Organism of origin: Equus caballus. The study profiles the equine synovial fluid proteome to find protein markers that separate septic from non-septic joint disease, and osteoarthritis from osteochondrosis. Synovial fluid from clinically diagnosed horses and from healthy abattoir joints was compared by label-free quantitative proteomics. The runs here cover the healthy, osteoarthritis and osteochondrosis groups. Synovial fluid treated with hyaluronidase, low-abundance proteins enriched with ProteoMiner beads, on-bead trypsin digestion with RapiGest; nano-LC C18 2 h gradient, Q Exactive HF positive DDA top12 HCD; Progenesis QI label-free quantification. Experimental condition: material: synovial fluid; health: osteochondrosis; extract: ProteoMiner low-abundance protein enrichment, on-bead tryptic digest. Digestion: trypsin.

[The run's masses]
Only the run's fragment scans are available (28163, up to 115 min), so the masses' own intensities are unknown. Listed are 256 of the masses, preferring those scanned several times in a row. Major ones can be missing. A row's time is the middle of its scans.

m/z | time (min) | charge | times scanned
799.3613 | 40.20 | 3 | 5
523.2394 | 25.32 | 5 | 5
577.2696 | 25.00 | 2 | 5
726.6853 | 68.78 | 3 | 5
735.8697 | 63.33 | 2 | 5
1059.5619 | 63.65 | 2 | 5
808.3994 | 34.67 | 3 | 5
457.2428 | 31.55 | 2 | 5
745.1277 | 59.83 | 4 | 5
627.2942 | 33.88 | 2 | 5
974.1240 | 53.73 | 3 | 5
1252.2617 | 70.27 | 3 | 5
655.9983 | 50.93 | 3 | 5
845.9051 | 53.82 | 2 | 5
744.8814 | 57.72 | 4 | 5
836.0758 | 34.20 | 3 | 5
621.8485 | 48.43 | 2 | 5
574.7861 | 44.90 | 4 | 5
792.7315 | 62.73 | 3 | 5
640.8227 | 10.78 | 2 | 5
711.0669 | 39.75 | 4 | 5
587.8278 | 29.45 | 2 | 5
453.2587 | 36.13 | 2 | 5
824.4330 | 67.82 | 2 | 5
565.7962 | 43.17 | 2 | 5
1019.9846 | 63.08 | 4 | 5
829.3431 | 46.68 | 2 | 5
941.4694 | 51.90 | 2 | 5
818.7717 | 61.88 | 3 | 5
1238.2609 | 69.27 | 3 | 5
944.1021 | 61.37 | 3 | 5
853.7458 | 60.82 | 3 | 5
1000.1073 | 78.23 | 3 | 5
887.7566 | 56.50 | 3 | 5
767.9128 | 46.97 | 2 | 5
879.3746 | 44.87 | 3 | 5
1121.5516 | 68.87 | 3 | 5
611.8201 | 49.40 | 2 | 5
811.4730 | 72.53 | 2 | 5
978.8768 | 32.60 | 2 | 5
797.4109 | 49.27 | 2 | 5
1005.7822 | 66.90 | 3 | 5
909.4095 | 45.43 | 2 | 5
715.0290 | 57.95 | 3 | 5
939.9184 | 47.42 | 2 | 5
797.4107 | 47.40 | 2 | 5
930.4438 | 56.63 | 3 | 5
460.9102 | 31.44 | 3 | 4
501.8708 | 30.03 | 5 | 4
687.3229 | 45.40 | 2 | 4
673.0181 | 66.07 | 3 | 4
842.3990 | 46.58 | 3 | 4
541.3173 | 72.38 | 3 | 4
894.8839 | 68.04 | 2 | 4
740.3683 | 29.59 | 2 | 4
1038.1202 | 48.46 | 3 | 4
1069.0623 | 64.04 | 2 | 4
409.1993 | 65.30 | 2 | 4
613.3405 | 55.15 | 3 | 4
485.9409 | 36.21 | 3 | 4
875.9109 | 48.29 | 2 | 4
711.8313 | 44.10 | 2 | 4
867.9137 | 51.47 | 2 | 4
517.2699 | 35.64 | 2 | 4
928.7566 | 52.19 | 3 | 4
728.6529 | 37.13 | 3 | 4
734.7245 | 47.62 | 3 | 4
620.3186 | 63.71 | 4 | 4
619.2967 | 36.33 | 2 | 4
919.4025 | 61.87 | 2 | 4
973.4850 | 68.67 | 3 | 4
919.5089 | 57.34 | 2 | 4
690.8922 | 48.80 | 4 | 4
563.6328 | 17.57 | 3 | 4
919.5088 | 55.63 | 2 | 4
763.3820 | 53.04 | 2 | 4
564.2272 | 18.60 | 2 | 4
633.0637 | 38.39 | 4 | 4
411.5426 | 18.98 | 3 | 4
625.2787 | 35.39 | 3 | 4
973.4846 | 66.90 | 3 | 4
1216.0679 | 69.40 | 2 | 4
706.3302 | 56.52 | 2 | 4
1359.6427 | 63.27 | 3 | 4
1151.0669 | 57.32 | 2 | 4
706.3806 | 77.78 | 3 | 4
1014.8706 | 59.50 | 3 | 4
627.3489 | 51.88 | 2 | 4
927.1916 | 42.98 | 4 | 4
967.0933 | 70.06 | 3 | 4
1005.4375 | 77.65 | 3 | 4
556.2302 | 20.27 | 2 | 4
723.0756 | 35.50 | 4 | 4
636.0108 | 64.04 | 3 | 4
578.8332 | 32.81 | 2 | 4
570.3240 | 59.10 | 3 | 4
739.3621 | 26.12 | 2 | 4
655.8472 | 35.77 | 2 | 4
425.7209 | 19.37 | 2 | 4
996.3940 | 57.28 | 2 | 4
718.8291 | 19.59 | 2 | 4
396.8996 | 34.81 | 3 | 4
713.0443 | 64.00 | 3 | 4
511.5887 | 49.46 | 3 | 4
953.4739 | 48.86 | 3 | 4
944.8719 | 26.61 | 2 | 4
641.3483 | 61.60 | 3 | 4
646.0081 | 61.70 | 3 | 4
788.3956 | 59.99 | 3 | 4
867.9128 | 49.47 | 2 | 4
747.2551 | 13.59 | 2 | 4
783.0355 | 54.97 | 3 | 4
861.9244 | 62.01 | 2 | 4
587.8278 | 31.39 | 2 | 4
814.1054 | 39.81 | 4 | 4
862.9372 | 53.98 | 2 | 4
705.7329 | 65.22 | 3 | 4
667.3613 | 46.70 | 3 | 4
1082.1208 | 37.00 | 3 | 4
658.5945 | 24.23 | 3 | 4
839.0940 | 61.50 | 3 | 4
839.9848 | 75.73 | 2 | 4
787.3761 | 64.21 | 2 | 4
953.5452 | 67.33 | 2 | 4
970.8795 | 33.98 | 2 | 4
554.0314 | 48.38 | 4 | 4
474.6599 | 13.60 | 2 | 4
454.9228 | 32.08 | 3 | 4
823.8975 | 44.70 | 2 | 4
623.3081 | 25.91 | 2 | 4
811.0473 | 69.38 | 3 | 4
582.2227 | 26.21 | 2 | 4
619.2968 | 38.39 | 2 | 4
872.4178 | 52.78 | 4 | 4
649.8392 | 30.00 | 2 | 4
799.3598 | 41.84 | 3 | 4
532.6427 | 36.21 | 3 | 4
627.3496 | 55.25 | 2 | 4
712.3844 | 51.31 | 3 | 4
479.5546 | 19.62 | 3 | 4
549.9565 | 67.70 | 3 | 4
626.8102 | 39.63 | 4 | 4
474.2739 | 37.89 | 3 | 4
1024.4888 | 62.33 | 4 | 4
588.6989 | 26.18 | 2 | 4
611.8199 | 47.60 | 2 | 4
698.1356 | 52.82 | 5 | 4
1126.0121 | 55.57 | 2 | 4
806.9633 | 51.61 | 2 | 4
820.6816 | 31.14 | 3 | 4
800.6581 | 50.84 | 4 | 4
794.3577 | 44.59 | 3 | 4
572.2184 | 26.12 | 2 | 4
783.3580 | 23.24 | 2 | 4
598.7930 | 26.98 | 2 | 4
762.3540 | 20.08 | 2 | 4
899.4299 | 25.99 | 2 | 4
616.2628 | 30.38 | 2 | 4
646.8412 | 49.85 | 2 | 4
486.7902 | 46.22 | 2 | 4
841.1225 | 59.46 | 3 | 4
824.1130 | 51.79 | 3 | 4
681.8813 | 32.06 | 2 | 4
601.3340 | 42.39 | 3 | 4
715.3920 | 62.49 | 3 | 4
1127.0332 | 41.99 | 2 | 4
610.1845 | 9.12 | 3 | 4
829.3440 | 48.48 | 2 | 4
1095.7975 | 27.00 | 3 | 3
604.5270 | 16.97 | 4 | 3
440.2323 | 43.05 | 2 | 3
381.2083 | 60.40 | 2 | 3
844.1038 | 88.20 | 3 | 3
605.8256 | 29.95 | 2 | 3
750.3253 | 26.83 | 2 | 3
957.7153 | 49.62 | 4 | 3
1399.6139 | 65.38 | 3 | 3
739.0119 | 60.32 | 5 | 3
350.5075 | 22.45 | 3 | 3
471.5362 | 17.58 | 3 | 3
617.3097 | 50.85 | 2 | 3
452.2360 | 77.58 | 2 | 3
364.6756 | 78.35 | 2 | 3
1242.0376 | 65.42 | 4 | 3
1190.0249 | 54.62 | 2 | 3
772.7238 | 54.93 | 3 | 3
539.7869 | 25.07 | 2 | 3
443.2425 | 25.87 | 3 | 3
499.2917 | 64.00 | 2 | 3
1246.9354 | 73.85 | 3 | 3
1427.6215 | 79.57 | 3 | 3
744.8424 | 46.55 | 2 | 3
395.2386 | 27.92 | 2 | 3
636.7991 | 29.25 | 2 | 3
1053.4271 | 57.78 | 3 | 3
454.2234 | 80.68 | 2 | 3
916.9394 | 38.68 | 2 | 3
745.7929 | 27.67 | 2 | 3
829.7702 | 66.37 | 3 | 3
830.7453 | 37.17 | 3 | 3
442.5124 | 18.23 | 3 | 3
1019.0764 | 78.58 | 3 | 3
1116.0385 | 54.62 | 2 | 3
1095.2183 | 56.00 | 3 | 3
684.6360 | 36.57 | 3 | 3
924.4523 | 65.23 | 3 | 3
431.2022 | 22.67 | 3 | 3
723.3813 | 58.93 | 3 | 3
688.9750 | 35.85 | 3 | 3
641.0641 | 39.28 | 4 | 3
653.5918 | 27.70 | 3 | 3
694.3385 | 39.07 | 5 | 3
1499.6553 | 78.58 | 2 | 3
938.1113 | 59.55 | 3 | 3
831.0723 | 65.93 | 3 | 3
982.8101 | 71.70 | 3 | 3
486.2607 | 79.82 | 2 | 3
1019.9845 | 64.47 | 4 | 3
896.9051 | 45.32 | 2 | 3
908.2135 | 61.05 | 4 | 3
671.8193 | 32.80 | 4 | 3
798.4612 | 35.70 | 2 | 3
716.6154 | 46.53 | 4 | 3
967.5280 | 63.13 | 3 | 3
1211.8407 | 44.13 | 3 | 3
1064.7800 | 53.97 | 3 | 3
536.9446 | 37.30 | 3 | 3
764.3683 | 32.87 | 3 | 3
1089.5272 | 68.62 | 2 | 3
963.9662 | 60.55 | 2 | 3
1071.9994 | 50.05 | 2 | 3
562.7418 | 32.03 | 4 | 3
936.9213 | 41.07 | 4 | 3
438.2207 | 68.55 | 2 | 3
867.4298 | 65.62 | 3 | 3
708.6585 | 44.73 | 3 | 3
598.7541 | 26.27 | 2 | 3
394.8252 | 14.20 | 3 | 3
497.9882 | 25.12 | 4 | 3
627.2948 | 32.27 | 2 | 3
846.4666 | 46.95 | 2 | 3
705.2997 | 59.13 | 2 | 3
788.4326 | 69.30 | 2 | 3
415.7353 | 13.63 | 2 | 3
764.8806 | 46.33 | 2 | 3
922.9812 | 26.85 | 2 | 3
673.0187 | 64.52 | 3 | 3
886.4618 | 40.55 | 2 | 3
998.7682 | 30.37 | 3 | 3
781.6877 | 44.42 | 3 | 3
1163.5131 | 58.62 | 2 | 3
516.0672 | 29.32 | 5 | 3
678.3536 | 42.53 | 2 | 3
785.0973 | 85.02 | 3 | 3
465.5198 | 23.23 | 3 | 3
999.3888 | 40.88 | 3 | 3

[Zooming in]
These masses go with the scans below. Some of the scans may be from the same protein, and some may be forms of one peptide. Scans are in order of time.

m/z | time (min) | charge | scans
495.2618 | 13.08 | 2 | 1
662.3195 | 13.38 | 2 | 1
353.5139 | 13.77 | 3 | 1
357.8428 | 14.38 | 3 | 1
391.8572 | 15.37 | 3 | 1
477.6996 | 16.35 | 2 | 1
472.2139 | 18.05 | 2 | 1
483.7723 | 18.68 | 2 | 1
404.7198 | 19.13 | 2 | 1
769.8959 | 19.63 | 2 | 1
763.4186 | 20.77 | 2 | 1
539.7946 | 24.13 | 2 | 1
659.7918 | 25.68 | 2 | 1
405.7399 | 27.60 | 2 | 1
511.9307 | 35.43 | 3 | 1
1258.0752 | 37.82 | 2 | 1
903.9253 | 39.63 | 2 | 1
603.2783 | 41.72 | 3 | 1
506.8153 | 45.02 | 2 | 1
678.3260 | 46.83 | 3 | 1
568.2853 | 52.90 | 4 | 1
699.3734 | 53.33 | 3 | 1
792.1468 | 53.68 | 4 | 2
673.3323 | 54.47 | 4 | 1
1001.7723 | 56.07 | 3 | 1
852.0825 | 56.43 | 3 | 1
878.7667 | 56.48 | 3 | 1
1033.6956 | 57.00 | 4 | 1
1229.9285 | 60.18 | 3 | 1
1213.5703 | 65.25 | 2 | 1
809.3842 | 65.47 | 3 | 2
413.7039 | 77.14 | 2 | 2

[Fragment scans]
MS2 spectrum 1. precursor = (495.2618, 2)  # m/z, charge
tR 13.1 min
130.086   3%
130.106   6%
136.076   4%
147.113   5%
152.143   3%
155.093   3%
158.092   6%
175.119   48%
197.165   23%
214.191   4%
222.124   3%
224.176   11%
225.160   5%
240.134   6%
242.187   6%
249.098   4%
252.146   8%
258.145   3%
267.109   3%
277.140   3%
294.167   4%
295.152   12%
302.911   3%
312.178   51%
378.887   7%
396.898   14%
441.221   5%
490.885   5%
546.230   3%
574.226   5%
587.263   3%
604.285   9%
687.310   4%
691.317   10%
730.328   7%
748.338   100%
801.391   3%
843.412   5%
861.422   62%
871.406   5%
Candidate: KLGSYEHR, probability 0.99
Source protein: Inter-alpha-trypsin inhibitor heavy chain 2 (ITIH2, F7DAF6)
Annotation: [(136.076, "Y immonium"), (158.092, "y1-NH3"), (175.119, "y1"), (214.191, "a2"), (224.176, "b2-H2O"), (225.160, "b2-NH3"), (240.134, "internal LGS-H2O"), (242.187, "b2"), (249.098, "internal EH-H2O"), (258.145, "internal LGS"), (267.109, "internal EH"), (294.167, "y2-H2O"), (295.152, "y2-NH3"), (312.178, "y2"), (441.221, "y3"), (587.263, "y4-NH3"), (604.285, "y4"), (691.317, "y5"), (730.328, "y6-H2O"), (748.338, "y6"), (843.412, "y7-H2O"), (861.422, "y7")]

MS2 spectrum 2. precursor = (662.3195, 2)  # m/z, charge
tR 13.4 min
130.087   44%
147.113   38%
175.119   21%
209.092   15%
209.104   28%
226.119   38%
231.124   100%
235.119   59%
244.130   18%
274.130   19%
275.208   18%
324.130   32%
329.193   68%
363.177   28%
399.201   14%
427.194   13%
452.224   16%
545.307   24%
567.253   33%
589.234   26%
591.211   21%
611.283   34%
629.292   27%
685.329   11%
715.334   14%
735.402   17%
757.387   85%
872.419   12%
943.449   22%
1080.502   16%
Candidate: DKHADPDFTKK with a sodium ion in place of a proton (+21.982 Da) (unlocalised), probability 0.90
Source protein: Inter-alpha-trypsin inhibitor heavy chain 2 (ITIH2, F7DAF6)
Annotation: [(130.087, "y1-NH3"), (147.113, "y1"), (209.104, "internal HA"), (226.119, "b2-H2O"), (244.130, "b2"), (275.208, "y2"), (324.130, "internal HAD"), (363.177, "b3-H2O"), (452.224, "b4"), (567.253, "b5"), (611.283, "internal PD[+21.9819]FTK"), (757.387, "y6"), (872.419, "y7"), (943.449, "y8"), (1080.502, "y9")]

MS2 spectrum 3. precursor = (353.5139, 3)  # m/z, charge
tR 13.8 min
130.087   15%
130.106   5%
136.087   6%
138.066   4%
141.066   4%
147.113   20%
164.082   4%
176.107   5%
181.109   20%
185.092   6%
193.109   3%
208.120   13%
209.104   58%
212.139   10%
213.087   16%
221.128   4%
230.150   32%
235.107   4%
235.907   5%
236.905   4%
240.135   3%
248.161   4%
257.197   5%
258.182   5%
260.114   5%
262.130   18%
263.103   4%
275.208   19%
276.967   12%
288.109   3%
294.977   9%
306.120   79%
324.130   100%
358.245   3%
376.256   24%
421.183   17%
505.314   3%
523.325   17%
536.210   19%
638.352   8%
Candidate: HADPDFTKK, probability 0.99
Source protein: Inter-alpha-trypsin inhibitor heavy chain 2 (ITIH2, F7DAF6)
Annotation: [(130.087, "y1-NH3"), (147.113, "y1"), (181.109, "a2"), (185.092, "internal DP-CO"), (209.104, "b2"), (212.139, "internal TK-H2O"), (213.087, "internal DP"), (230.150, "internal TK"), (235.107, "internal DF-CO"), (257.197, "y2-H2O"), (258.182, "y2-NH3"), (263.103, "internal DF"), (275.208, "y2"), (306.120, "b3-H2O"), (324.130, "b3"), (358.245, "y3-H2O"), (376.256, "y3"), (421.183, "b4"), (505.314, "y4-H2O"), (523.325, "y4"), (536.210, "b5"), (638.352, "y5")]

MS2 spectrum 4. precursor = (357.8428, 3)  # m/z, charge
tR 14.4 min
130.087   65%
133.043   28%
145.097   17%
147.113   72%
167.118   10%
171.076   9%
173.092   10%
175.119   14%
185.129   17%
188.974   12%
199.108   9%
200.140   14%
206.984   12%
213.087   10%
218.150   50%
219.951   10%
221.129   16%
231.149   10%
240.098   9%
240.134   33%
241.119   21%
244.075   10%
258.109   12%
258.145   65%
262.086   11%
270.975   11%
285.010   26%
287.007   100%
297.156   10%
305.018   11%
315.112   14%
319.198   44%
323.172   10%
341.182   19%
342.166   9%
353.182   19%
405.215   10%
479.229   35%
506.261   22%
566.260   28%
Candidate: KETFSC[+57.0215]TAK, probability 0.99
Source protein: Ig-like domain-containing protein (H9GZV1)
Annotation: [(130.087, "y1-NH3"), (133.043, "C(cam) immonium"), (145.097, "internal TA-CO"), (147.113, "y1"), (173.092, "internal TA"), (200.140, "y2-H2O"), (218.150, "y2"), (240.134, "b2-H2O"), (241.119, "b2-NH3"), (244.075, "internal C[+57.0215]T-H2O"), (258.145, "b2"), (262.086, "internal C[+57.0215]T"), (319.198, "y3"), (341.182, "b3-H2O"), (342.166, "b3-NH3"), (479.229, "y4"), (506.261, "b4"), (566.260, "y5")]

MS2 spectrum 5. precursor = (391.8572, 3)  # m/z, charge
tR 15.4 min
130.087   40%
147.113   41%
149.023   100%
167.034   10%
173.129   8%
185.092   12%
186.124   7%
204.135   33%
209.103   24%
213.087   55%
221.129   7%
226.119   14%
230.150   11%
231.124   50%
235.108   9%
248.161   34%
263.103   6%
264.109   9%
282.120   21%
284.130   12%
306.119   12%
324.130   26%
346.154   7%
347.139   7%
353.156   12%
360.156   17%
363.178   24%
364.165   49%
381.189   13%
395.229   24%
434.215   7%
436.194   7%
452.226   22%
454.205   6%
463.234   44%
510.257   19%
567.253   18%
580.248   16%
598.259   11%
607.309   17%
Relative to scan 2, this peptide measures about 150.07 Da lighter. Recurring here: scan 2's b4, b5 and y1. Moved by the same mass: that scan's y6 to 607.309 (y5 here).
Candidate: DKHADPDFTK, probability 0.99
Source protein: Inter-alpha-trypsin inhibitor heavy chain 2 (ITIH2, F7DAF6)
Annotation: [(130.087, "y1-NH3"), (147.113, "y1"), (185.092, "internal DP-CO"), (209.103, "internal HA"), (213.087, "internal DP"), (226.119, "b2-H2O"), (230.150, "y2-H2O"), (235.108, "internal DF-CO"), (248.161, "y2"), (263.103, "internal DF"), (284.130, "b5++"), (324.130, "internal HAD"), (353.156, "y6-NH3++"), (360.156, "internal PDF"), (363.178, "b3-H2O"), (364.165, "b3-NH3"), (381.189, "b3"), (395.229, "y3"), (434.215, "b4-H2O"), (452.226, "b4"), (510.257, "y4"), (567.253, "b5"), (607.309, "y5")]

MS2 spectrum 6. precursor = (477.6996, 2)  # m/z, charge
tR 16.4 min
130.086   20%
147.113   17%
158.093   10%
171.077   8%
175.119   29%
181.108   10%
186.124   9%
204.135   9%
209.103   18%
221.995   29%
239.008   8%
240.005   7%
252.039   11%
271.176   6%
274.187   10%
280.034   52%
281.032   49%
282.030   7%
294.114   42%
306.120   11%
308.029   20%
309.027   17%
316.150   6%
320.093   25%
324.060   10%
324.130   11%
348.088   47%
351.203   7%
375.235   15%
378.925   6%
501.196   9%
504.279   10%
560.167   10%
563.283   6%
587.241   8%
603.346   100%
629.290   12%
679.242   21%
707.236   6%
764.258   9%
Candidate: HADPDFTK with an aluminium ion in place of three protons (+23.958 Da); the site is not settled, probability 0.90
Source protein: Inter-alpha-trypsin inhibitor heavy chain 2 (ITIH2, F7DAF6)
Annotation: [(130.086, "y1-NH3"), (147.113, "y1"), (181.108, "a2"), (209.103, "b2"), (320.093, "a3"), (348.088, "b3"), (560.167, "b5"), (679.242, "a6"), (707.236, "b6")]

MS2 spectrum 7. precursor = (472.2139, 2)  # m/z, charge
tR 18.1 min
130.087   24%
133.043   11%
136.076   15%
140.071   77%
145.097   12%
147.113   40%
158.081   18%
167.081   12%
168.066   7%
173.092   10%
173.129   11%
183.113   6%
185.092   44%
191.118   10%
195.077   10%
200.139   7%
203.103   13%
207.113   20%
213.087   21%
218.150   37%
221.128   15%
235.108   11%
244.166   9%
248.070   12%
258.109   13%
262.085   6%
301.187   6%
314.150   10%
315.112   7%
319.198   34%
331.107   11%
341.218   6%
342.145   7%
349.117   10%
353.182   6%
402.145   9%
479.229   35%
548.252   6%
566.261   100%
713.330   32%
Compared with scan 4, the neutral mass is about 128.09 Da lighter. The peaks in common include that scan's y1, y2, y3, y4 and y5.
Candidate: ETFSC[+57.0215]TAK, probability 0.99
Source protein: Ig-like domain-containing protein (H9GZV1)
Annotation: [(130.087, "y1-NH3"), (133.043, "C(cam) immonium"), (145.097, "internal TA-CO"), (147.113, "y1"), (173.092, "internal TA"), (200.139, "y2-H2O"), (203.103, "a2"), (207.113, "internal FS-CO"), (213.087, "b2-H2O"), (218.150, "y2"), (235.108, "internal FS"), (248.070, "internal SC[+57.0215]"), (262.085, "internal C[+57.0215]T"), (301.187, "y3-H2O"), (319.198, "y3"), (331.107, "internal SC[+57.0215]T-H2O"), (349.117, "internal SC[+57.0215]T"), (479.229, "y4"), (548.252, "y5-H2O"), (566.261, "y5"), (713.330, "y6")]

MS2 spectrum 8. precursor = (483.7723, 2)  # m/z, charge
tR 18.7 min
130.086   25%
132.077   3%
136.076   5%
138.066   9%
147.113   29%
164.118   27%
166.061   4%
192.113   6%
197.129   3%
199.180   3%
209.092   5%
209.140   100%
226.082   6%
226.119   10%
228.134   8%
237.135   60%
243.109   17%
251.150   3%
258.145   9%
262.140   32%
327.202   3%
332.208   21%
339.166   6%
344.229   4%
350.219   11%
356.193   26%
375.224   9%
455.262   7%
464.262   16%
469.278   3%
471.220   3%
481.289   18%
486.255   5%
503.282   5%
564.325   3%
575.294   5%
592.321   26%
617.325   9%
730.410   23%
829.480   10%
Candidate: HVLNQIDK, probability 0.99
Source protein: Alpha-2-HS-glycoprotein (AHSG, A0A5F5Q0V8)
Annotation: [(130.086, "y1-NH3"), (147.113, "y1"), (209.140, "a2"), (228.134, "internal LN"), (237.135, "b2"), (243.109, "internal NQ"), (262.140, "y2"), (327.202, "internal VLN"), (332.208, "b3-H2O"), (350.219, "b3"), (356.193, "internal LNQ"), (375.224, "y3"), (455.262, "internal VLNQ"), (464.262, "b4"), (469.278, "internal LNQI"), (471.220, "internal NQID"), (486.255, "y4-NH3"), (503.282, "y4"), (564.325, "a5"), (575.294, "b5-NH3"), (592.321, "b5"), (617.325, "y5"), (730.410, "y6"), (829.480, "y7")]

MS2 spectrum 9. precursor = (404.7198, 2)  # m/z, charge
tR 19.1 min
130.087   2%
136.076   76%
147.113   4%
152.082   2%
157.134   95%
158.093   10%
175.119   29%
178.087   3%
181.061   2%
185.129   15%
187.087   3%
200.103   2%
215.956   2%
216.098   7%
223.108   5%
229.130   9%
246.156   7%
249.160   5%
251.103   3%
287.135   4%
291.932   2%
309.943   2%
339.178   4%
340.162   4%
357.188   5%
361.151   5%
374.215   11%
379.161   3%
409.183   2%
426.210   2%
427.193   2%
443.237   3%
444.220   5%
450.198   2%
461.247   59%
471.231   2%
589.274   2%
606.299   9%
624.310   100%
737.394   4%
Candidate: ALYSQAR, probability 0.99
Source protein: Inter-alpha-trypsin inhibitor heavy chain 2 (ITIH2, F7DAF6)
Annotation: [(136.076, "Y immonium"), (157.134, "a2"), (158.093, "y1-NH3"), (175.119, "y1"), (185.129, "b2"), (200.103, "internal QA"), (216.098, "internal SQ"), (223.108, "internal YS-CO"), (229.130, "y2-NH3"), (246.156, "y2"), (251.103, "internal YS"), (287.135, "internal SQA"), (357.188, "y3-NH3"), (361.151, "internal YSQ-H2O"), (374.215, "y3"), (379.161, "internal YSQ"), (443.237, "y4-H2O"), (444.220, "y4-NH3"), (450.198, "internal YSQA"), (461.247, "y4"), (606.299, "y5-H2O"), (624.310, "y5"), (737.394, "y6")]

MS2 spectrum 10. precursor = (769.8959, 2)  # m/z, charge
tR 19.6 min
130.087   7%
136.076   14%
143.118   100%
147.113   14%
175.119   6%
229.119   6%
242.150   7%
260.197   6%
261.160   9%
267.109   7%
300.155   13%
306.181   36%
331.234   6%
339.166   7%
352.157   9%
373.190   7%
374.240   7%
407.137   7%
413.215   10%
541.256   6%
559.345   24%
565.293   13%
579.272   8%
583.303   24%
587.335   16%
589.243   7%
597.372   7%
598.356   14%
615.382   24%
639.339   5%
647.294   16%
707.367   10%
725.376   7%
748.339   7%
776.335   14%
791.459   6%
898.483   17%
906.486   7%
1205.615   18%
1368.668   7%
Candidate: [+57.0215]-IYGNQDTSSQLKK, probability 0.40
Source protein: Inter-alpha-trypsin inhibitor heavy chain 2 (ITIH2, F7DAF6), if the peptide is right
Annotation: [(130.087, "y1-NH3"), (136.076, "Y immonium"), (143.118, "a1"), (147.113, "y1"), (242.150, "internal QL"), (306.181, "a2"), (373.190, "b3-H2O"), (748.339, "b6"), (791.459, "y7"), (906.486, "y8"), (1205.615, "y11"), (1368.668, "y12")]

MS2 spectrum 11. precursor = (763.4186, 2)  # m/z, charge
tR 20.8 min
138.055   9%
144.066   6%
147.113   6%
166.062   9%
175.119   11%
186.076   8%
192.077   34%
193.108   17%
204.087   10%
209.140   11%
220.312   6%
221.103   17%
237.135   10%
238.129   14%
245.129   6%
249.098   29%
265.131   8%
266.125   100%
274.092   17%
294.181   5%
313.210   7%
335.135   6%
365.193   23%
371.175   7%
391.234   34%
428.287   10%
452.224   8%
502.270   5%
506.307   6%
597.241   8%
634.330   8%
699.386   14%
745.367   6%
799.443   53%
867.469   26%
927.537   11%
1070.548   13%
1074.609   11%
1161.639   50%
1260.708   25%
Candidate: [+57.0215]-AHVSFKPTVAQQR, probability 0.75; alternatively AH[+57.0215]VSFKPTVAQQR, probability 0.05
Source protein: Inter-alpha-trypsin inhibitor heavy chain 2 (ITIH2, F7DAF6), if the peptide is right
Annotation for the first candidate: [(175.119, "y1"), (209.140, "internal HV-CO"), (237.135, "internal HV"), (238.129, "a2"), (266.125, "b2"), (365.193, "b3"), (452.224, "b4"), (502.270, "y4"), (699.386, "y12++"), (799.443, "y7"), (927.537, "y8"), (1074.609, "y9"), (1161.639, "y10"), (1260.708, "y11")]

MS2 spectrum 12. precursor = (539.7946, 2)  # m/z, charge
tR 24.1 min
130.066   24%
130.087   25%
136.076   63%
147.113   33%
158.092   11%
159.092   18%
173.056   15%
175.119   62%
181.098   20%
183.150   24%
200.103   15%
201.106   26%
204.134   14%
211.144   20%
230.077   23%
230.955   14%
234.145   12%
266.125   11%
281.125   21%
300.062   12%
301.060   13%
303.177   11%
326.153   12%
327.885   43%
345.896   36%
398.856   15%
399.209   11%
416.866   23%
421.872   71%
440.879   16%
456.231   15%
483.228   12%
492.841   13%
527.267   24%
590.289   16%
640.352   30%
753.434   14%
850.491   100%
Candidate: MPPIIAHGSR, probability 0.99
Source protein: Sushi domain-containing protein (LOC106783161, F6YWC0)
Annotation: [(158.092, "y1-NH3"), (175.119, "y1"), (201.106, "a2"), (266.125, "internal AHG"), (326.153, "b3"), (456.231, "y4"), (527.267, "y5"), (640.352, "y6"), (753.434, "y7"), (850.491, "y8")]

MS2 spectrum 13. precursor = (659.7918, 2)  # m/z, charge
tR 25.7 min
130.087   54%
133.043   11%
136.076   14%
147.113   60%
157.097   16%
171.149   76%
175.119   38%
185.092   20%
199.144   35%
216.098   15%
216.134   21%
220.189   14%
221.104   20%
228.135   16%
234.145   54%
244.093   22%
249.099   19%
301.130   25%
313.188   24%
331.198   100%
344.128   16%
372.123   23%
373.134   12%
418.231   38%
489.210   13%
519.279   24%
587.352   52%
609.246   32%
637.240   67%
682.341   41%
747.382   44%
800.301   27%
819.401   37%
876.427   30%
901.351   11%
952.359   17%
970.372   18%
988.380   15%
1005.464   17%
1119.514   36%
Candidate: C[+39.9949]EVQHYTSPSK, probability 0.70
Source protein: Ig-like domain-containing protein (H9GZV1), if the peptide is right
Annotation: [(130.087, "y1-NH3"), (136.076, "Y immonium"), (147.113, "y1"), (157.097, "internal SP-CO"), (185.092, "internal SP"), (216.134, "y2-H2O"), (228.135, "internal VQ"), (234.145, "y2"), (301.130, "internal HY"), (313.188, "y3-H2O"), (331.198, "y3"), (344.128, "a3"), (372.123, "b3"), (418.231, "y4"), (489.210, "internal HYTS"), (519.279, "y5"), (609.246, "a5"), (637.240, "b5"), (682.341, "y6"), (800.301, "b6"), (819.401, "y7"), (901.351, "b7"), (970.372, "b8-H2O"), (988.380, "b8")]

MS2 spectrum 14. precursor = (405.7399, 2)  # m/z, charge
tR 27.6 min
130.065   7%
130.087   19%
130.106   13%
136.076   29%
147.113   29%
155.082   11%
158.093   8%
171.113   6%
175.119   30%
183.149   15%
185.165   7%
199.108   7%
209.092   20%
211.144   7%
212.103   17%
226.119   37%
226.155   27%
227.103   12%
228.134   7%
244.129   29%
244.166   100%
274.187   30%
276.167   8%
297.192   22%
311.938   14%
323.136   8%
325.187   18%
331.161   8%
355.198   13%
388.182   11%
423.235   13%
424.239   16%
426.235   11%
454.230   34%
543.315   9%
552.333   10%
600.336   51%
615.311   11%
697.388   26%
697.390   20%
Candidate: LPGGLEPK, probability 0.99
Source protein: Insulin-like growth factor-binding protein 4 (IGFBP4, F7B7A1)
Annotation: [(130.087, "y1-NH3"), (147.113, "y1"), (183.149, "a2"), (211.144, "b2"), (212.103, "internal PGG"), (226.155, "y2-H2O"), (228.134, "internal GGL"), (244.166, "y2"), (297.192, "a4"), (325.187, "b4"), (355.198, "y3-H2O"), (454.230, "internal PGGLE"), (543.315, "y5"), (600.336, "y6"), (697.388, "y7")]

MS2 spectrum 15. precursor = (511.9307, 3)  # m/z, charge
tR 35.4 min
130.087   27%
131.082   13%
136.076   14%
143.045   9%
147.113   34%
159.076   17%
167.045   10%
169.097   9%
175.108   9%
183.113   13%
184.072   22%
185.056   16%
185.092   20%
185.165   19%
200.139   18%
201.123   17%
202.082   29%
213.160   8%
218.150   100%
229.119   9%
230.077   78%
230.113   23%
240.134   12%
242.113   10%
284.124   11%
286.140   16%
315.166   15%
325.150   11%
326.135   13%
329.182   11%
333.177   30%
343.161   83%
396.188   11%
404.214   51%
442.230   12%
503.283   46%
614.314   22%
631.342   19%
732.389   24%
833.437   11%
Candidate: NDLVSATTTQVADAK, probability 0.99
Source protein: Inter-alpha-trypsin inhibitor heavy chain 2 (ITIH2, F7DAF6)
Annotation: [(130.087, "y1-NH3"), (131.082, "internal SA-CO"), (147.113, "y1"), (159.076, "internal SA"), (185.165, "internal LV-CO"), (200.139, "y2-H2O"), (201.123, "y2-NH3"), (202.082, "a2"), (213.160, "internal LV"), (218.150, "y2"), (229.119, "internal DL"), (230.077, "b2"), (230.113, "internal TQ"), (286.140, "internal VAD"), (315.166, "a3"), (325.150, "b3-H2O"), (326.135, "b3-NH3"), (329.182, "internal TQV"), (333.177, "y3"), (343.161, "b3"), (404.214, "y4"), (442.230, "b4"), (503.283, "y5"), (614.314, "y6-NH3"), (631.342, "y6"), (732.389, "y7"), (833.437, "y8")]

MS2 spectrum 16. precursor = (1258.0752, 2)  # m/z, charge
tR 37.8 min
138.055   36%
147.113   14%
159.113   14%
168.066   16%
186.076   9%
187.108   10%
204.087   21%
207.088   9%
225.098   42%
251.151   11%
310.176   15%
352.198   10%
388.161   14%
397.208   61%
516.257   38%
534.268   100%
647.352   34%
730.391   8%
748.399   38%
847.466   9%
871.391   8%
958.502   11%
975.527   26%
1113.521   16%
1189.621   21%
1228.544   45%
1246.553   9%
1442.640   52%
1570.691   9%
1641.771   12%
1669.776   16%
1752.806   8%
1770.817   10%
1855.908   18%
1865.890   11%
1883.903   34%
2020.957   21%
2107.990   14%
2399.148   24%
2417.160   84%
Candidate: SVS[+79.9663]GESGERLEDVDQVTLHSYK, probability 0.55; alternatively SVSGES[+79.9663]GERLEDVDQVTLHSYK, probability 0.25; alternatively S[+79.9663]VSGESGERLEDVDQVTLHSYK, probability 0.15
Source protein: Inter-alpha-trypsin inhibitor heavy chain 2 (ITIH2, F7DAF6)
Annotation for the first candidate: [(147.113, "y1"), (159.113, "a2"), (187.108, "b2"), (207.088, "internal HS-H2O"), (225.098, "internal HS"), (251.151, "internal LH"), (310.176, "y2"), (352.198, "internal TLH"), (388.161, "internal HSY"), (397.208, "y3"), (516.257, "y4-H2O"), (534.268, "y4"), (647.352, "y5"), (730.391, "y6-H2O"), (748.399, "y6"), (847.466, "y7"), (871.391, "b9-H3PO4"), (958.502, "y8-NH3"), (975.527, "y8"), (1113.521, "b11-H3PO4"), (1189.621, "y10"), (1228.544, "b12-H3PO4"), (1442.640, "b14-H3PO4"), (1570.691, "b15-H3PO4"), (1669.776, "b16-H3PO4"), (1770.817, "b17-H3PO4"), (1883.903, "b18-H3PO4"), (2020.957, "b19-H3PO4"), (2107.990, "b20-H3PO4")]

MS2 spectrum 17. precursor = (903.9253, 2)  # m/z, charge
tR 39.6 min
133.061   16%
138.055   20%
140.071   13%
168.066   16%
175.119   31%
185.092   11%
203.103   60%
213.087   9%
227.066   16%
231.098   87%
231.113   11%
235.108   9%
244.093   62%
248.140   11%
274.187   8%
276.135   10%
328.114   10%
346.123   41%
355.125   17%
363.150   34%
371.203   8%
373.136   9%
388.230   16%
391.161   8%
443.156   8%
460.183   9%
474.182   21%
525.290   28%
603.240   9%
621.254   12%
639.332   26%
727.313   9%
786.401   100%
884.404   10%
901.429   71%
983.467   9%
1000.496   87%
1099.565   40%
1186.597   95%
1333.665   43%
Candidate: TEDQFSVVDFNHNVR, probability 0.99
Source protein: Inter-alpha-trypsin inhibitor heavy chain 2 (ITIH2, F7DAF6)
Annotation: [(175.119, "y1"), (203.103, "a2"), (213.087, "b2-H2O"), (231.098, "b2"), (235.108, "internal FS"), (244.093, "internal DQ"), (248.140, "internal QF-CO"), (274.187, "y2"), (276.135, "internal QF"), (328.114, "b3-H2O"), (346.123, "b3"), (355.125, "internal EDQ-H2O"), (371.203, "y3-NH3"), (373.136, "internal EDQ"), (388.230, "y3"), (391.161, "internal DQF"), (474.182, "b4"), (525.290, "y4"), (603.240, "b5-H2O"), (621.254, "b5"), (639.332, "y5"), (786.401, "y6"), (884.404, "y7-NH3"), (901.429, "y7"), (983.467, "y8-NH3"), (1000.496, "y8"), (1099.565, "y9"), (1186.597, "y10"), (1333.665, "y11")]

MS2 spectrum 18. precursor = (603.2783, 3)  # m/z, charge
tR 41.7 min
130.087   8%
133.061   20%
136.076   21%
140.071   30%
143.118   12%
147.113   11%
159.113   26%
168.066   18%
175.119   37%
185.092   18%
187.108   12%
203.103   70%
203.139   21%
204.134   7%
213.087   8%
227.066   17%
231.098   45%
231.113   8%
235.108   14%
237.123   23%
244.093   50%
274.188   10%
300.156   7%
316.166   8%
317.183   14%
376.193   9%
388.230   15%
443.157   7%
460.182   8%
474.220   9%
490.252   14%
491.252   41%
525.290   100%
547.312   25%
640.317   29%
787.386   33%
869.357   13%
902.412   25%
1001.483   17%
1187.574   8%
Compared with scan 17, this peptide measures about 0.98 Da heavier. Shared peaks include that scan's b2, y1, y2, y3 and y4. Shifted by that mass: that scan's y5 to 640.317, y6 to 787.386, y7 to 902.412, y8 to 1001.483, y10 to 1187.574.
Candidate: TEDQFSVVDFN[+0.9840]HNVR, probability 0.99
Source protein: Inter-alpha-trypsin inhibitor heavy chain 2 (ITIH2, F7DAF6)
Annotation: [(159.113, "internal SV-CO"), (175.119, "y1"), (187.108, "internal SV"), (203.103, "a2"), (213.087, "b2-H2O"), (231.098, "b2"), (235.108, "internal FS"), (244.093, "internal DQ"), (274.188, "y2"), (388.230, "y3"), (525.290, "y4"), (640.317, "y5"), (787.386, "y6"), (902.412, "y7"), (1001.483, "y8"), (1187.574, "y10")]

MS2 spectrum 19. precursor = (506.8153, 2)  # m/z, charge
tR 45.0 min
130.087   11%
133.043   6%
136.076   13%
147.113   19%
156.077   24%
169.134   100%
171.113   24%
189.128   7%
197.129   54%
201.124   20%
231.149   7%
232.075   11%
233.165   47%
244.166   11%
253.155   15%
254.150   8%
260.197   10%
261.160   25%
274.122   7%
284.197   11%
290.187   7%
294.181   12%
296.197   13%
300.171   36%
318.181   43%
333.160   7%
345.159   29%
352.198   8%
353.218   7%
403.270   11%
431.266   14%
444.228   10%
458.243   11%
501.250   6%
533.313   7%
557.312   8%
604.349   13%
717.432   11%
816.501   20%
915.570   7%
Candidate: PVVIAC[+57.0215]LIK, probability 0.99
Source protein: Ig-like domain-containing protein (H9GZV1)
Annotation: [(130.087, "y1-NH3"), (133.043, "C(cam) immonium"), (147.113, "y1"), (169.134, "a2"), (197.129, "b2"), (260.197, "y2"), (284.197, "internal VIA"), (296.197, "b3"), (345.159, "internal IAC[+57.0215]"), (444.228, "internal VIAC[+57.0215]"), (458.243, "internal IAC[+57.0215]L"), (533.313, "y4"), (604.349, "y5"), (717.432, "y6"), (816.501, "y7"), (915.570, "y8")]

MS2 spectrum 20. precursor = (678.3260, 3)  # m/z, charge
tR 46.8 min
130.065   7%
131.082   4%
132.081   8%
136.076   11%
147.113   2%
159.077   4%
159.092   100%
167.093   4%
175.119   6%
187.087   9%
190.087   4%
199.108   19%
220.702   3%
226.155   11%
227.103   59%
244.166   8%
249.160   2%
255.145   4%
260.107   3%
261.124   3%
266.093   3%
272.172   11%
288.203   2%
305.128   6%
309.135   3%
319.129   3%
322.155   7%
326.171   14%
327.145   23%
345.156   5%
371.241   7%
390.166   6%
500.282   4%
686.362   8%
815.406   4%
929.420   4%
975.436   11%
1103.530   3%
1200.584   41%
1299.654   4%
Candidate: GTWYPEVPKC[+57.0215]EWEVPR, probability 0.99
Source protein: Sushi domain-containing protein (LOC106783161, F6YWC0)
Annotation: [(131.082, "a2"), (136.076, "Y immonium"), (159.077, "b2"), (159.092, "W immonium"), (175.119, "y1"), (199.108, "internal PE-CO"), (226.155, "internal PK"), (227.103, "internal PE"), (255.145, "y2-NH3"), (261.124, "internal YP"), (272.172, "y2"), (326.171, "internal PEV"), (327.145, "b3-H2O"), (345.156, "b3"), (371.241, "y3"), (390.166, "internal YPE"), (500.282, "y4"), (686.362, "y5"), (815.406, "y6"), (975.436, "y7"), (1103.530, "y8"), (1200.584, "y9"), (1299.654, "y10")]

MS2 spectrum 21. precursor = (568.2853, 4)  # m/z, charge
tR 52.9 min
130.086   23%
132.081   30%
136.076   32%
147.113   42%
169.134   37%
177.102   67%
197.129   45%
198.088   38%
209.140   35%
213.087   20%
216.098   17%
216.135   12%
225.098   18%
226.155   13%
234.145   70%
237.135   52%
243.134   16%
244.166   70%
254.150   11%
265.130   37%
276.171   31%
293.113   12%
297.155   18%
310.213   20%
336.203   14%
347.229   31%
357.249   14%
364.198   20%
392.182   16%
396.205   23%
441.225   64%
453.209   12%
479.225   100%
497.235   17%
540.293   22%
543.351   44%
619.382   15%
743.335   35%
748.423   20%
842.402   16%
Candidate: [+57.0215]-FVHVPDTFDGHFDGVPVISK, probability 0.35
Source protein: Inter-alpha-trypsin inhibitor heavy chain 2 (ITIH2, F7DAF6), if the peptide is right
Annotation: [(130.086, "y1-NH3"), (147.113, "y1"), (177.102, "a1"), (216.135, "y2-H2O"), (234.145, "y2"), (254.150, "internal GVP"), (276.171, "a2"), (310.213, "internal PVI"), (336.203, "internal VHV"), (347.229, "y3"), (441.225, "b3"), (540.293, "b4"), (543.351, "y5")]

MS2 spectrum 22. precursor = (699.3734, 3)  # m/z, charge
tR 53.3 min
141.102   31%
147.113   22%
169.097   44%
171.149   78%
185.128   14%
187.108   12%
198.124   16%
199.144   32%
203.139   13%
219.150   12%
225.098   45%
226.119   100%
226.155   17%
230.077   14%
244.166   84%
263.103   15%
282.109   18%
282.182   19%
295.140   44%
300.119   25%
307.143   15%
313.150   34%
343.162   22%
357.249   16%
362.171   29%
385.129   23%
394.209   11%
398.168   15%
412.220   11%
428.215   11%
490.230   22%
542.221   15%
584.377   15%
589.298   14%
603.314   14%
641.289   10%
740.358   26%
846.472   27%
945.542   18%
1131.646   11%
Candidate: VVNN[+0.9840]SPQPQSVVFDVQIPK, probability 0.65; alternatively VVN[+0.9840]NSPQPQSVVFDVQIPK, probability 0.30
Source protein: Inter-alpha-trypsin inhibitor heavy chain 2 (ITIH2, F7DAF6)
Annotation for the first candidate: [(147.113, "y1"), (171.149, "a2"), (199.144, "b2"), (226.155, "y2-H2O"), (244.166, "y2"), (282.109, "internal N[+0.9840]SP-H2O"), (295.140, "internal SPQ-H2O"), (300.119, "internal N[+0.9840]SP"), (313.150, "internal SPQ"), (343.162, "internal DVQ"), (357.249, "y3"), (362.171, "internal VFD"), (412.220, "internal PQSV"), (428.215, "b4"), (490.230, "internal FDVQ"), (584.377, "y5"), (740.358, "b7"), (846.472, "y7"), (945.542, "y8"), (1131.646, "y10")]

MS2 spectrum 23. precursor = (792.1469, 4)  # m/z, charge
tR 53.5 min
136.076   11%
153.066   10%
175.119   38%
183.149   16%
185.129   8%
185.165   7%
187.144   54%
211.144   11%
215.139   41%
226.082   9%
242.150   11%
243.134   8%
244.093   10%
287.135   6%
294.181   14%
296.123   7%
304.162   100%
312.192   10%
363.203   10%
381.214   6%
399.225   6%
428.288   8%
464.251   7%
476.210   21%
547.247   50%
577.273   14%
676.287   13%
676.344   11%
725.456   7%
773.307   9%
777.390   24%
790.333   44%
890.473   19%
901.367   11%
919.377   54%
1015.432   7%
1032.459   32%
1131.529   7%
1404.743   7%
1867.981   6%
Candidate: TILQM[+15.9949]SLDHHIVTPLTSMVIENEAGDER, probability 0.65; alternatively TILQMSLDHHIVTPLTSM[+15.9949]VIENEAGDER, probability 0.20
Source protein: Inter-alpha-trypsin inhibitor heavy chain 2 (ITIH2, F7DAF6)
Annotation for the first candidate: [(175.119, "y1"), (183.149, "internal PL-CO"), (187.144, "a2"), (211.144, "internal PL"), (215.139, "b2"), (226.082, "internal EN-H2O"), (242.150, "internal LQ"), (243.134, "internal IE"), (244.093, "internal EN"), (287.135, "y2-NH3"), (294.181, "internal TPL-H2O"), (304.162, "y2"), (312.192, "internal TPL"), (399.225, "internal PLTS"), (476.210, "y4"), (547.247, "y5"), (676.287, "y6"), (773.307, "y7-NH3"), (790.333, "y7"), (901.367, "y8-H2O"), (919.377, "y8"), (1015.432, "y9-NH3"), (1032.459, "y9"), (1131.529, "y10"), (1404.743, "b12")]

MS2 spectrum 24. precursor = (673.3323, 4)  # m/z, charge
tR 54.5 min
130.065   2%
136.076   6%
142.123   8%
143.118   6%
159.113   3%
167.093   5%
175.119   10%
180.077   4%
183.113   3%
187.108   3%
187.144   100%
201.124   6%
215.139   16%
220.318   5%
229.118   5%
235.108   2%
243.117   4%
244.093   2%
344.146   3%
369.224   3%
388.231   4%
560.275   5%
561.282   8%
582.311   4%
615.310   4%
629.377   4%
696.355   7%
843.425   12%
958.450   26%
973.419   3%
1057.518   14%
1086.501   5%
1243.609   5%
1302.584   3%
Candidate: TILDDLRTEDQFSVVDFNH[+57.0215]NVR, probability 0.40
Source protein: Inter-alpha-trypsin inhibitor heavy chain 2 (ITIH2, F7DAF6), if the peptide is right
Annotation: [(159.113, "internal SV-CO"), (175.119, "y1"), (187.108, "internal SV"), (187.144, "a2"), (201.124, "internal LD-CO"), (215.139, "b2"), (229.118, "internal LD"), (235.108, "internal FS"), (244.093, "internal DQ"), (344.146, "internal LDD"), (388.231, "y3"), (582.311, "y4"), (696.355, "y5"), (843.425, "y6"), (958.450, "y7"), (1057.518, "y8"), (1243.609, "y10")]

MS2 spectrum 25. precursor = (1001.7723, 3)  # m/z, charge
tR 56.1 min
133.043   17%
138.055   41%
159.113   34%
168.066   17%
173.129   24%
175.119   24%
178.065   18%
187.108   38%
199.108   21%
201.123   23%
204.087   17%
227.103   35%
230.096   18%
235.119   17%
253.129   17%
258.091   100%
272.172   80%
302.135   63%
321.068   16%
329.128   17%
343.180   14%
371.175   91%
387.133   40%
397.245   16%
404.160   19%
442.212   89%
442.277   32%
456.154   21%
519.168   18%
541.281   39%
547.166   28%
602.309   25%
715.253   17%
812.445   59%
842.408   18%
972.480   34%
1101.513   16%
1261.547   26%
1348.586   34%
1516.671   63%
Candidate: SVDVPC[+57.0215]IAVPEC[+57.0215]C[+57.0215]PASC[+57.0215]EC[+57.0215]PLC[+57.0215]GLPR, probability 0.99
Source protein: a variant or close relative of Ig-like domain-containing protein (H9GZV1)
Annotation: [(133.043, "C(cam) immonium"), (159.113, "a2"), (175.119, "y1"), (187.108, "b2"), (199.108, "internal PE-CO"), (227.103, "internal PE"), (230.096, "internal PC[+57.0215]-CO"), (258.091, "internal PC[+57.0215]"), (272.172, "y2"), (302.135, "b3"), (321.068, "internal C[+57.0215]C[+57.0215]"), (329.128, "internal C[+57.0215]PA"), (371.175, "internal PC[+57.0215]I"), (387.133, "internal PEC[+57.0215]"), (442.212, "internal PC[+57.0215]IA"), (442.277, "y4"), (541.281, "internal PC[+57.0215]IAV"), (547.166, "internal PEC[+57.0215]C[+57.0215]"), (602.309, "y5"), (715.253, "internal PEC[+57.0215]C[+57.0215]PA"), (812.445, "y7"), (842.408, "b8"), (972.480, "y8"), (1101.513, "y9"), (1261.547, "y10"), (1348.586, "y11"), (1516.671, "y13")]

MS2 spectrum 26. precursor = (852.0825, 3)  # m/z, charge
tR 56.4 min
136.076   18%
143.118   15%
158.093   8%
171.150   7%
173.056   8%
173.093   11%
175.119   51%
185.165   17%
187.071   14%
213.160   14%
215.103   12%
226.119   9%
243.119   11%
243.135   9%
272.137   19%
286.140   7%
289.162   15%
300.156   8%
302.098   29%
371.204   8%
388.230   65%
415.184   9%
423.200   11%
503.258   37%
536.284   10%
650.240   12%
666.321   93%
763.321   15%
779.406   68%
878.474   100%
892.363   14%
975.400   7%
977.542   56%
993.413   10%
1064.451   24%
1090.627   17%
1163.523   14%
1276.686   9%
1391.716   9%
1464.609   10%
Candidate: KC[+57.0215]SNC[+57.0215]LETAVDGELVVLYDVNR, probability 0.99
Source protein: Inter-alpha-trypsin inhibitor heavy chain 2 (ITIH2, F7DAF6)
Annotation: [(136.076, "Y immonium"), (158.093, "y1-NH3"), (173.056, "internal DG"), (173.093, "internal TA"), (175.119, "y1"), (185.165, "internal LV-CO"), (187.071, "internal GE"), (213.160, "internal LV"), (215.103, "internal VD"), (243.135, "internal LE"), (272.137, "y2-NH3"), (286.140, "internal AVD"), (289.162, "y2"), (300.156, "internal GEL"), (302.098, "internal DGE"), (371.204, "y3-NH3"), (388.230, "y3"), (415.184, "internal DGEL"), (503.258, "y4"), (650.240, "b5"), (666.321, "y5"), (763.321, "b6"), (779.406, "y6"), (878.474, "y7"), (892.363, "b7"), (975.400, "b8-H2O"), (977.542, "y8"), (993.413, "b8"), (1064.451, "b9"), (1090.627, "y9"), (1163.523, "b10"), (1276.686, "y11"), (1391.716, "y12"), (1464.609, "b13")]

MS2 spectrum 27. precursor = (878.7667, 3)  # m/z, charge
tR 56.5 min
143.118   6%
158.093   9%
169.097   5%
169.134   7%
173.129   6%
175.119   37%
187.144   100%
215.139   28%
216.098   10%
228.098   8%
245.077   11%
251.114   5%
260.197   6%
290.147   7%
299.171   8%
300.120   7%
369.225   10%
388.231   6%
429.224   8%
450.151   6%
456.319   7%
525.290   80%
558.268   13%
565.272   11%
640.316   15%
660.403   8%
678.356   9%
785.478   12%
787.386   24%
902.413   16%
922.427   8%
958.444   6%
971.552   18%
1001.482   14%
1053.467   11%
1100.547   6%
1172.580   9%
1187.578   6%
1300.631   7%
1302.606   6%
Relative to scan 18, this peptide measures about 826.47 Da heavier. The peaks in common include scan 18's y1, y3, y4, y5, y6, y7, y8 and y10.
Candidate: TILDDLRTEDQFSVVDFN[+0.9840]HNVR, probability 0.98
Source protein: Inter-alpha-trypsin inhibitor heavy chain 2 (ITIH2, F7DAF6)
Annotation: [(158.093, "y1-NH3"), (175.119, "y1"), (187.144, "a2"), (215.139, "b2"), (245.077, "internal ED"), (388.231, "y3"), (525.290, "y4"), (640.316, "y5"), (787.386, "y6"), (902.413, "y7"), (1001.482, "y8"), (1100.547, "y9"), (1172.580, "b10"), (1187.578, "y10"), (1300.631, "b11")]

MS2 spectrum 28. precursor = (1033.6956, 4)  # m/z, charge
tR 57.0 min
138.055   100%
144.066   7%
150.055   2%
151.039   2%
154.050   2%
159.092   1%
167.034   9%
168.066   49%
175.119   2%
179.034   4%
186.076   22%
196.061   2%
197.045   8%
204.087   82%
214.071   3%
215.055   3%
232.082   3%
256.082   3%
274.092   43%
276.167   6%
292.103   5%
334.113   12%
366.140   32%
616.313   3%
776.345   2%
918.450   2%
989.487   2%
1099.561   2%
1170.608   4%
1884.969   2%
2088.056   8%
Candidate: KVC[+57.0215]LDC[+57.0215]PLLAPLN[+2245.7990]DTR with an M+1 precursor, probability 0.90
Source protein: Alpha-2-HS-glycoprotein (AHSG, A0A5F5Q0V8)
Annotation: [(138.055, "HexNAc fragment oxonium"), (144.066, "HexNAc fragment oxonium"), (168.066, "HexNAc-2H2O oxonium"), (175.119, "y1"), (186.076, "HexNAc-H2O oxonium"), (204.087, "HexNAc oxonium"), (274.092, "NeuAc-H2O oxonium"), (276.167, "y2"), (292.103, "NeuAc oxonium"), (366.140, "HexHexNAc oxonium"), (616.313, "b5"), (776.345, "b6"), (1099.561, "b9"), (1170.608, "b10"), (1884.969, "Y0"), (2088.056, "Y1")]

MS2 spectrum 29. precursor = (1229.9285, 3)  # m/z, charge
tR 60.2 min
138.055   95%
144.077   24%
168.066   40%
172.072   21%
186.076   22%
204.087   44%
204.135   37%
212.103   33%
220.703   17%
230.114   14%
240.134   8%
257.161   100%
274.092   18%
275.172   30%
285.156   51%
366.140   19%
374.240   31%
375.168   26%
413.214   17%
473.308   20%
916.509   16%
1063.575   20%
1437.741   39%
Candidate: [+57.0215]-NIQFNYPHTSVTDVTQNSFPNYFGGSEIVVAGK, probability 0.40
Source protein: Inter-alpha-trypsin inhibitor heavy chain 2 (ITIH2, F7DAF6), if the peptide is right
Annotation: [(144.077, "a1"), (172.072, "b1"), (204.135, "y2"), (212.103, "internal PN"), (230.114, "internal TQ"), (257.161, "a2"), (275.172, "y3"), (285.156, "b2"), (374.240, "y4"), (375.168, "internal NYP"), (413.214, "b3"), (473.308, "y5"), (916.509, "y10"), (1063.575, "y11"), (1437.741, "y14")]

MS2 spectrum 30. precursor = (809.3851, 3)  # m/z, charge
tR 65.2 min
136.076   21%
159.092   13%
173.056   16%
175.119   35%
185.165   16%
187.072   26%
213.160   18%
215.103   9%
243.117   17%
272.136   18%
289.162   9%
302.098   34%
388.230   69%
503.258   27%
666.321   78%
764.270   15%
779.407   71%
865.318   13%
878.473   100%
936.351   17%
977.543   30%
Relative to scan 26, this peptide measures about 128.09 Da lighter. Shared peaks include scan 26's y1, y2, y3, y4, y5, y6, y7 and y8. Shifted by that mass: that scan's b7 to 764.270 (b6 here), b8 to 865.318 (b7 here), b9 to 936.351 (b8 here).
Candidate: C[+57.0215]SNC[+57.0215]LETAVDGELVVLYDVNR, probability 0.99
Source protein: Inter-alpha-trypsin inhibitor heavy chain 2 (ITIH2, F7DAF6)
Annotation: [(136.076, "Y immonium"), (173.056, "internal DG"), (175.119, "y1"), (185.165, "internal LV-CO"), (187.072, "internal GE"), (213.160, "internal LV"), (215.103, "internal VD"), (272.136, "y2-NH3"), (289.162, "y2"), (302.098, "internal DGE"), (388.230, "y3"), (503.258, "y4"), (666.321, "y5"), (764.270, "b6"), (779.407, "y6"), (865.318, "b7"), (878.473, "y7"), (936.351, "b8"), (977.543, "y8")]

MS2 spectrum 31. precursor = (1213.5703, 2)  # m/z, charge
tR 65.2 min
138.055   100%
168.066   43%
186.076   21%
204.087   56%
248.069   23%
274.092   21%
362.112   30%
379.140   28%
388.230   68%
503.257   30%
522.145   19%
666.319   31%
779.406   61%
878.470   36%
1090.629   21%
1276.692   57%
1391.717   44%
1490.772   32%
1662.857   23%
The same neutral mass as scan 30, at another charge and at about the same time. Recurring here: scan 30's y3, y4, y5, y6 and y7.
Candidate: C[+57.0215]SNC[+57.0215]LETAVDGELVVLYDVNR, probability 0.99
Source protein: Inter-alpha-trypsin inhibitor heavy chain 2 (ITIH2, F7DAF6)
Annotation: [(248.069, "b2"), (362.112, "b3"), (388.230, "y3"), (503.257, "y4"), (522.145, "b4"), (666.319, "y5"), (779.406, "y6"), (878.470, "y7"), (1090.629, "y9"), (1276.692, "y11"), (1391.717, "y12"), (1490.772, "y13"), (1662.857, "y15")]

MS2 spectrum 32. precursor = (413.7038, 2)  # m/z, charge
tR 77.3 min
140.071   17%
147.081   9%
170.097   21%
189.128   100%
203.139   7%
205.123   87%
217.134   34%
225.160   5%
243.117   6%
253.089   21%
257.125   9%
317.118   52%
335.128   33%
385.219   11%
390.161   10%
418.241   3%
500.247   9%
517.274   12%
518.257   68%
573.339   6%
Candidate: unassigned

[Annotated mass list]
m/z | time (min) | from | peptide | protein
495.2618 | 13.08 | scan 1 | KLGSYEHR | ITIH2
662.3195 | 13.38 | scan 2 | DKHADPDFTKK, carrying a sodium ion in place of a proton (+21.982 Da) at an undetermined site | ITIH2
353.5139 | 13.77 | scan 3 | HADPDFTKK | ITIH2
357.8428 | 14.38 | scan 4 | KETFSC[+57.0215]TAK | Ig-like domain-containing protein (H9GZV1)
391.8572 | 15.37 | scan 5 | DKHADPDFTK | ITIH2
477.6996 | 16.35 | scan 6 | HADPDFTK with an aluminium ion in place of three protons (+23.958 Da); the site is not settled | ITIH2
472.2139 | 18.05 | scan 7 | ETFSC[+57.0215]TAK | Ig-like domain-containing protein (H9GZV1)
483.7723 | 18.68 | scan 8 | HVLNQIDK | AHSG
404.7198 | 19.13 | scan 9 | ALYSQAR | ITIH2
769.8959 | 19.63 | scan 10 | [+57.0215]-IYGNQDTSSQLKK (only a guess) | ITIH2, if the peptide is right
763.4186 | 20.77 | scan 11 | [+57.0215]-AHVSFKPTVAQQR (uncertain) | ITIH2, if the peptide is right
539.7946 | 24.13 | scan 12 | MPPIIAHGSR | Sushi domain-containing protein (F6YWC0)
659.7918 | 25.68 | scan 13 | C[+39.9949]EVQHYTSPSK (uncertain) | Ig-like domain-containing protein (H9GZV1), if the peptide is right
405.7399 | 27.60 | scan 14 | LPGGLEPK | IGFBP4
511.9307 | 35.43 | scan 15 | NDLVSATTTQVADAK | ITIH2
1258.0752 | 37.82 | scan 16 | SVS[+79.9663]GESGERLEDVDQVTLHSYK (site uncertain) | ITIH2
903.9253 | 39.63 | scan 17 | TEDQFSVVDFNHNVR | ITIH2
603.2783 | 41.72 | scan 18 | TEDQFSVVDFN[+0.9840]HNVR | ITIH2
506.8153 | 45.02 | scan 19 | PVVIAC[+57.0215]LIK | Ig-like domain-containing protein (H9GZV1)
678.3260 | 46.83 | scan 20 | GTWYPEVPKC[+57.0215]EWEVPR | Sushi domain-containing protein (F6YWC0)
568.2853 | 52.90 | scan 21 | [+57.0215]-FVHVPDTFDGHFDGVPVISK (only a guess) | ITIH2, if the peptide is right
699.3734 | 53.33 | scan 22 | VVNN[+0.9840]SPQPQSVVFDVQIPK (site uncertain) | ITIH2
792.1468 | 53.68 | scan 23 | TILQM[+15.9949]SLDHHIVTPLTSMVIENEAGDER (site uncertain) | ITIH2
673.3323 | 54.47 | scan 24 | TILDDLRTEDQFSVVDFNH[+57.0215]NVR (only a guess) | ITIH2, if the peptide is right
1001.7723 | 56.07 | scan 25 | SVDVPC[+57.0215]IAVPEC[+57.0215]C[+57.0215]PASC[+57.0215]EC[+57.0215]PLC[+57.0215]GLPR | a variant or close relative of Ig-like domain-containing protein (H9GZV1)
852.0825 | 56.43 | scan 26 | KC[+57.0215]SNC[+57.0215]LETAVDGELVVLYDVNR | ITIH2
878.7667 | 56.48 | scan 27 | TILDDLRTEDQFSVVDFN[+0.9840]HNVR | ITIH2
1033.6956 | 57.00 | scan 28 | KVC[+57.0215]LDC[+57.0215]PLLAPLN[+2245.7990]DTR with an M+1 precursor | AHSG
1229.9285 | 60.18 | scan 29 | [+57.0215]-NIQFNYPHTSVTDVTQNSFPNYFGGSEIVVAGK (only a guess) | ITIH2, if the peptide is right
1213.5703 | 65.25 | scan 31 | C[+57.0215]SNC[+57.0215]LETAVDGELVVLYDVNR | ITIH2
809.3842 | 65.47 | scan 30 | C[+57.0215]SNC[+57.0215]LETAVDGELVVLYDVNR | ITIH2
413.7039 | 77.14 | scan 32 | not assigned | -

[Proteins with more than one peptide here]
- Scans 1, 2, 3, 5, 6, 9, 15, 16, 17, 18, 22, 23, 26, 27, 30 and 31: 14 peptides of Inter-alpha-trypsin inhibitor heavy chain 2 (ITIH2, F7DAF6). These scans cover residues 55-76, 94-112, 140-146, 190-197, 260-281, 335-356, 360-374, 572-582 and 611-638 of its 946 residues. Scans 10, 11, 21, 24 and 29 may belong here too.
- Scans 4, 7, 19 and 25: 4 peptides of Ig-like domain-containing protein (H9GZV1) or of its close relatives. Scan 13 may belong here too.
- Scans 8 and 28: 2 peptides of Alpha-2-HS-glycoprotein (AHSG, A0A5F5Q0V8). These scans cover residues 58-65 and 143-158 of its 363 residues.
- Scans 12 and 20: 2 peptides of Sushi domain-containing protein (LOC106783161, F6YWC0). These scans cover residues 36-45 and 137-152 of its 193 residues.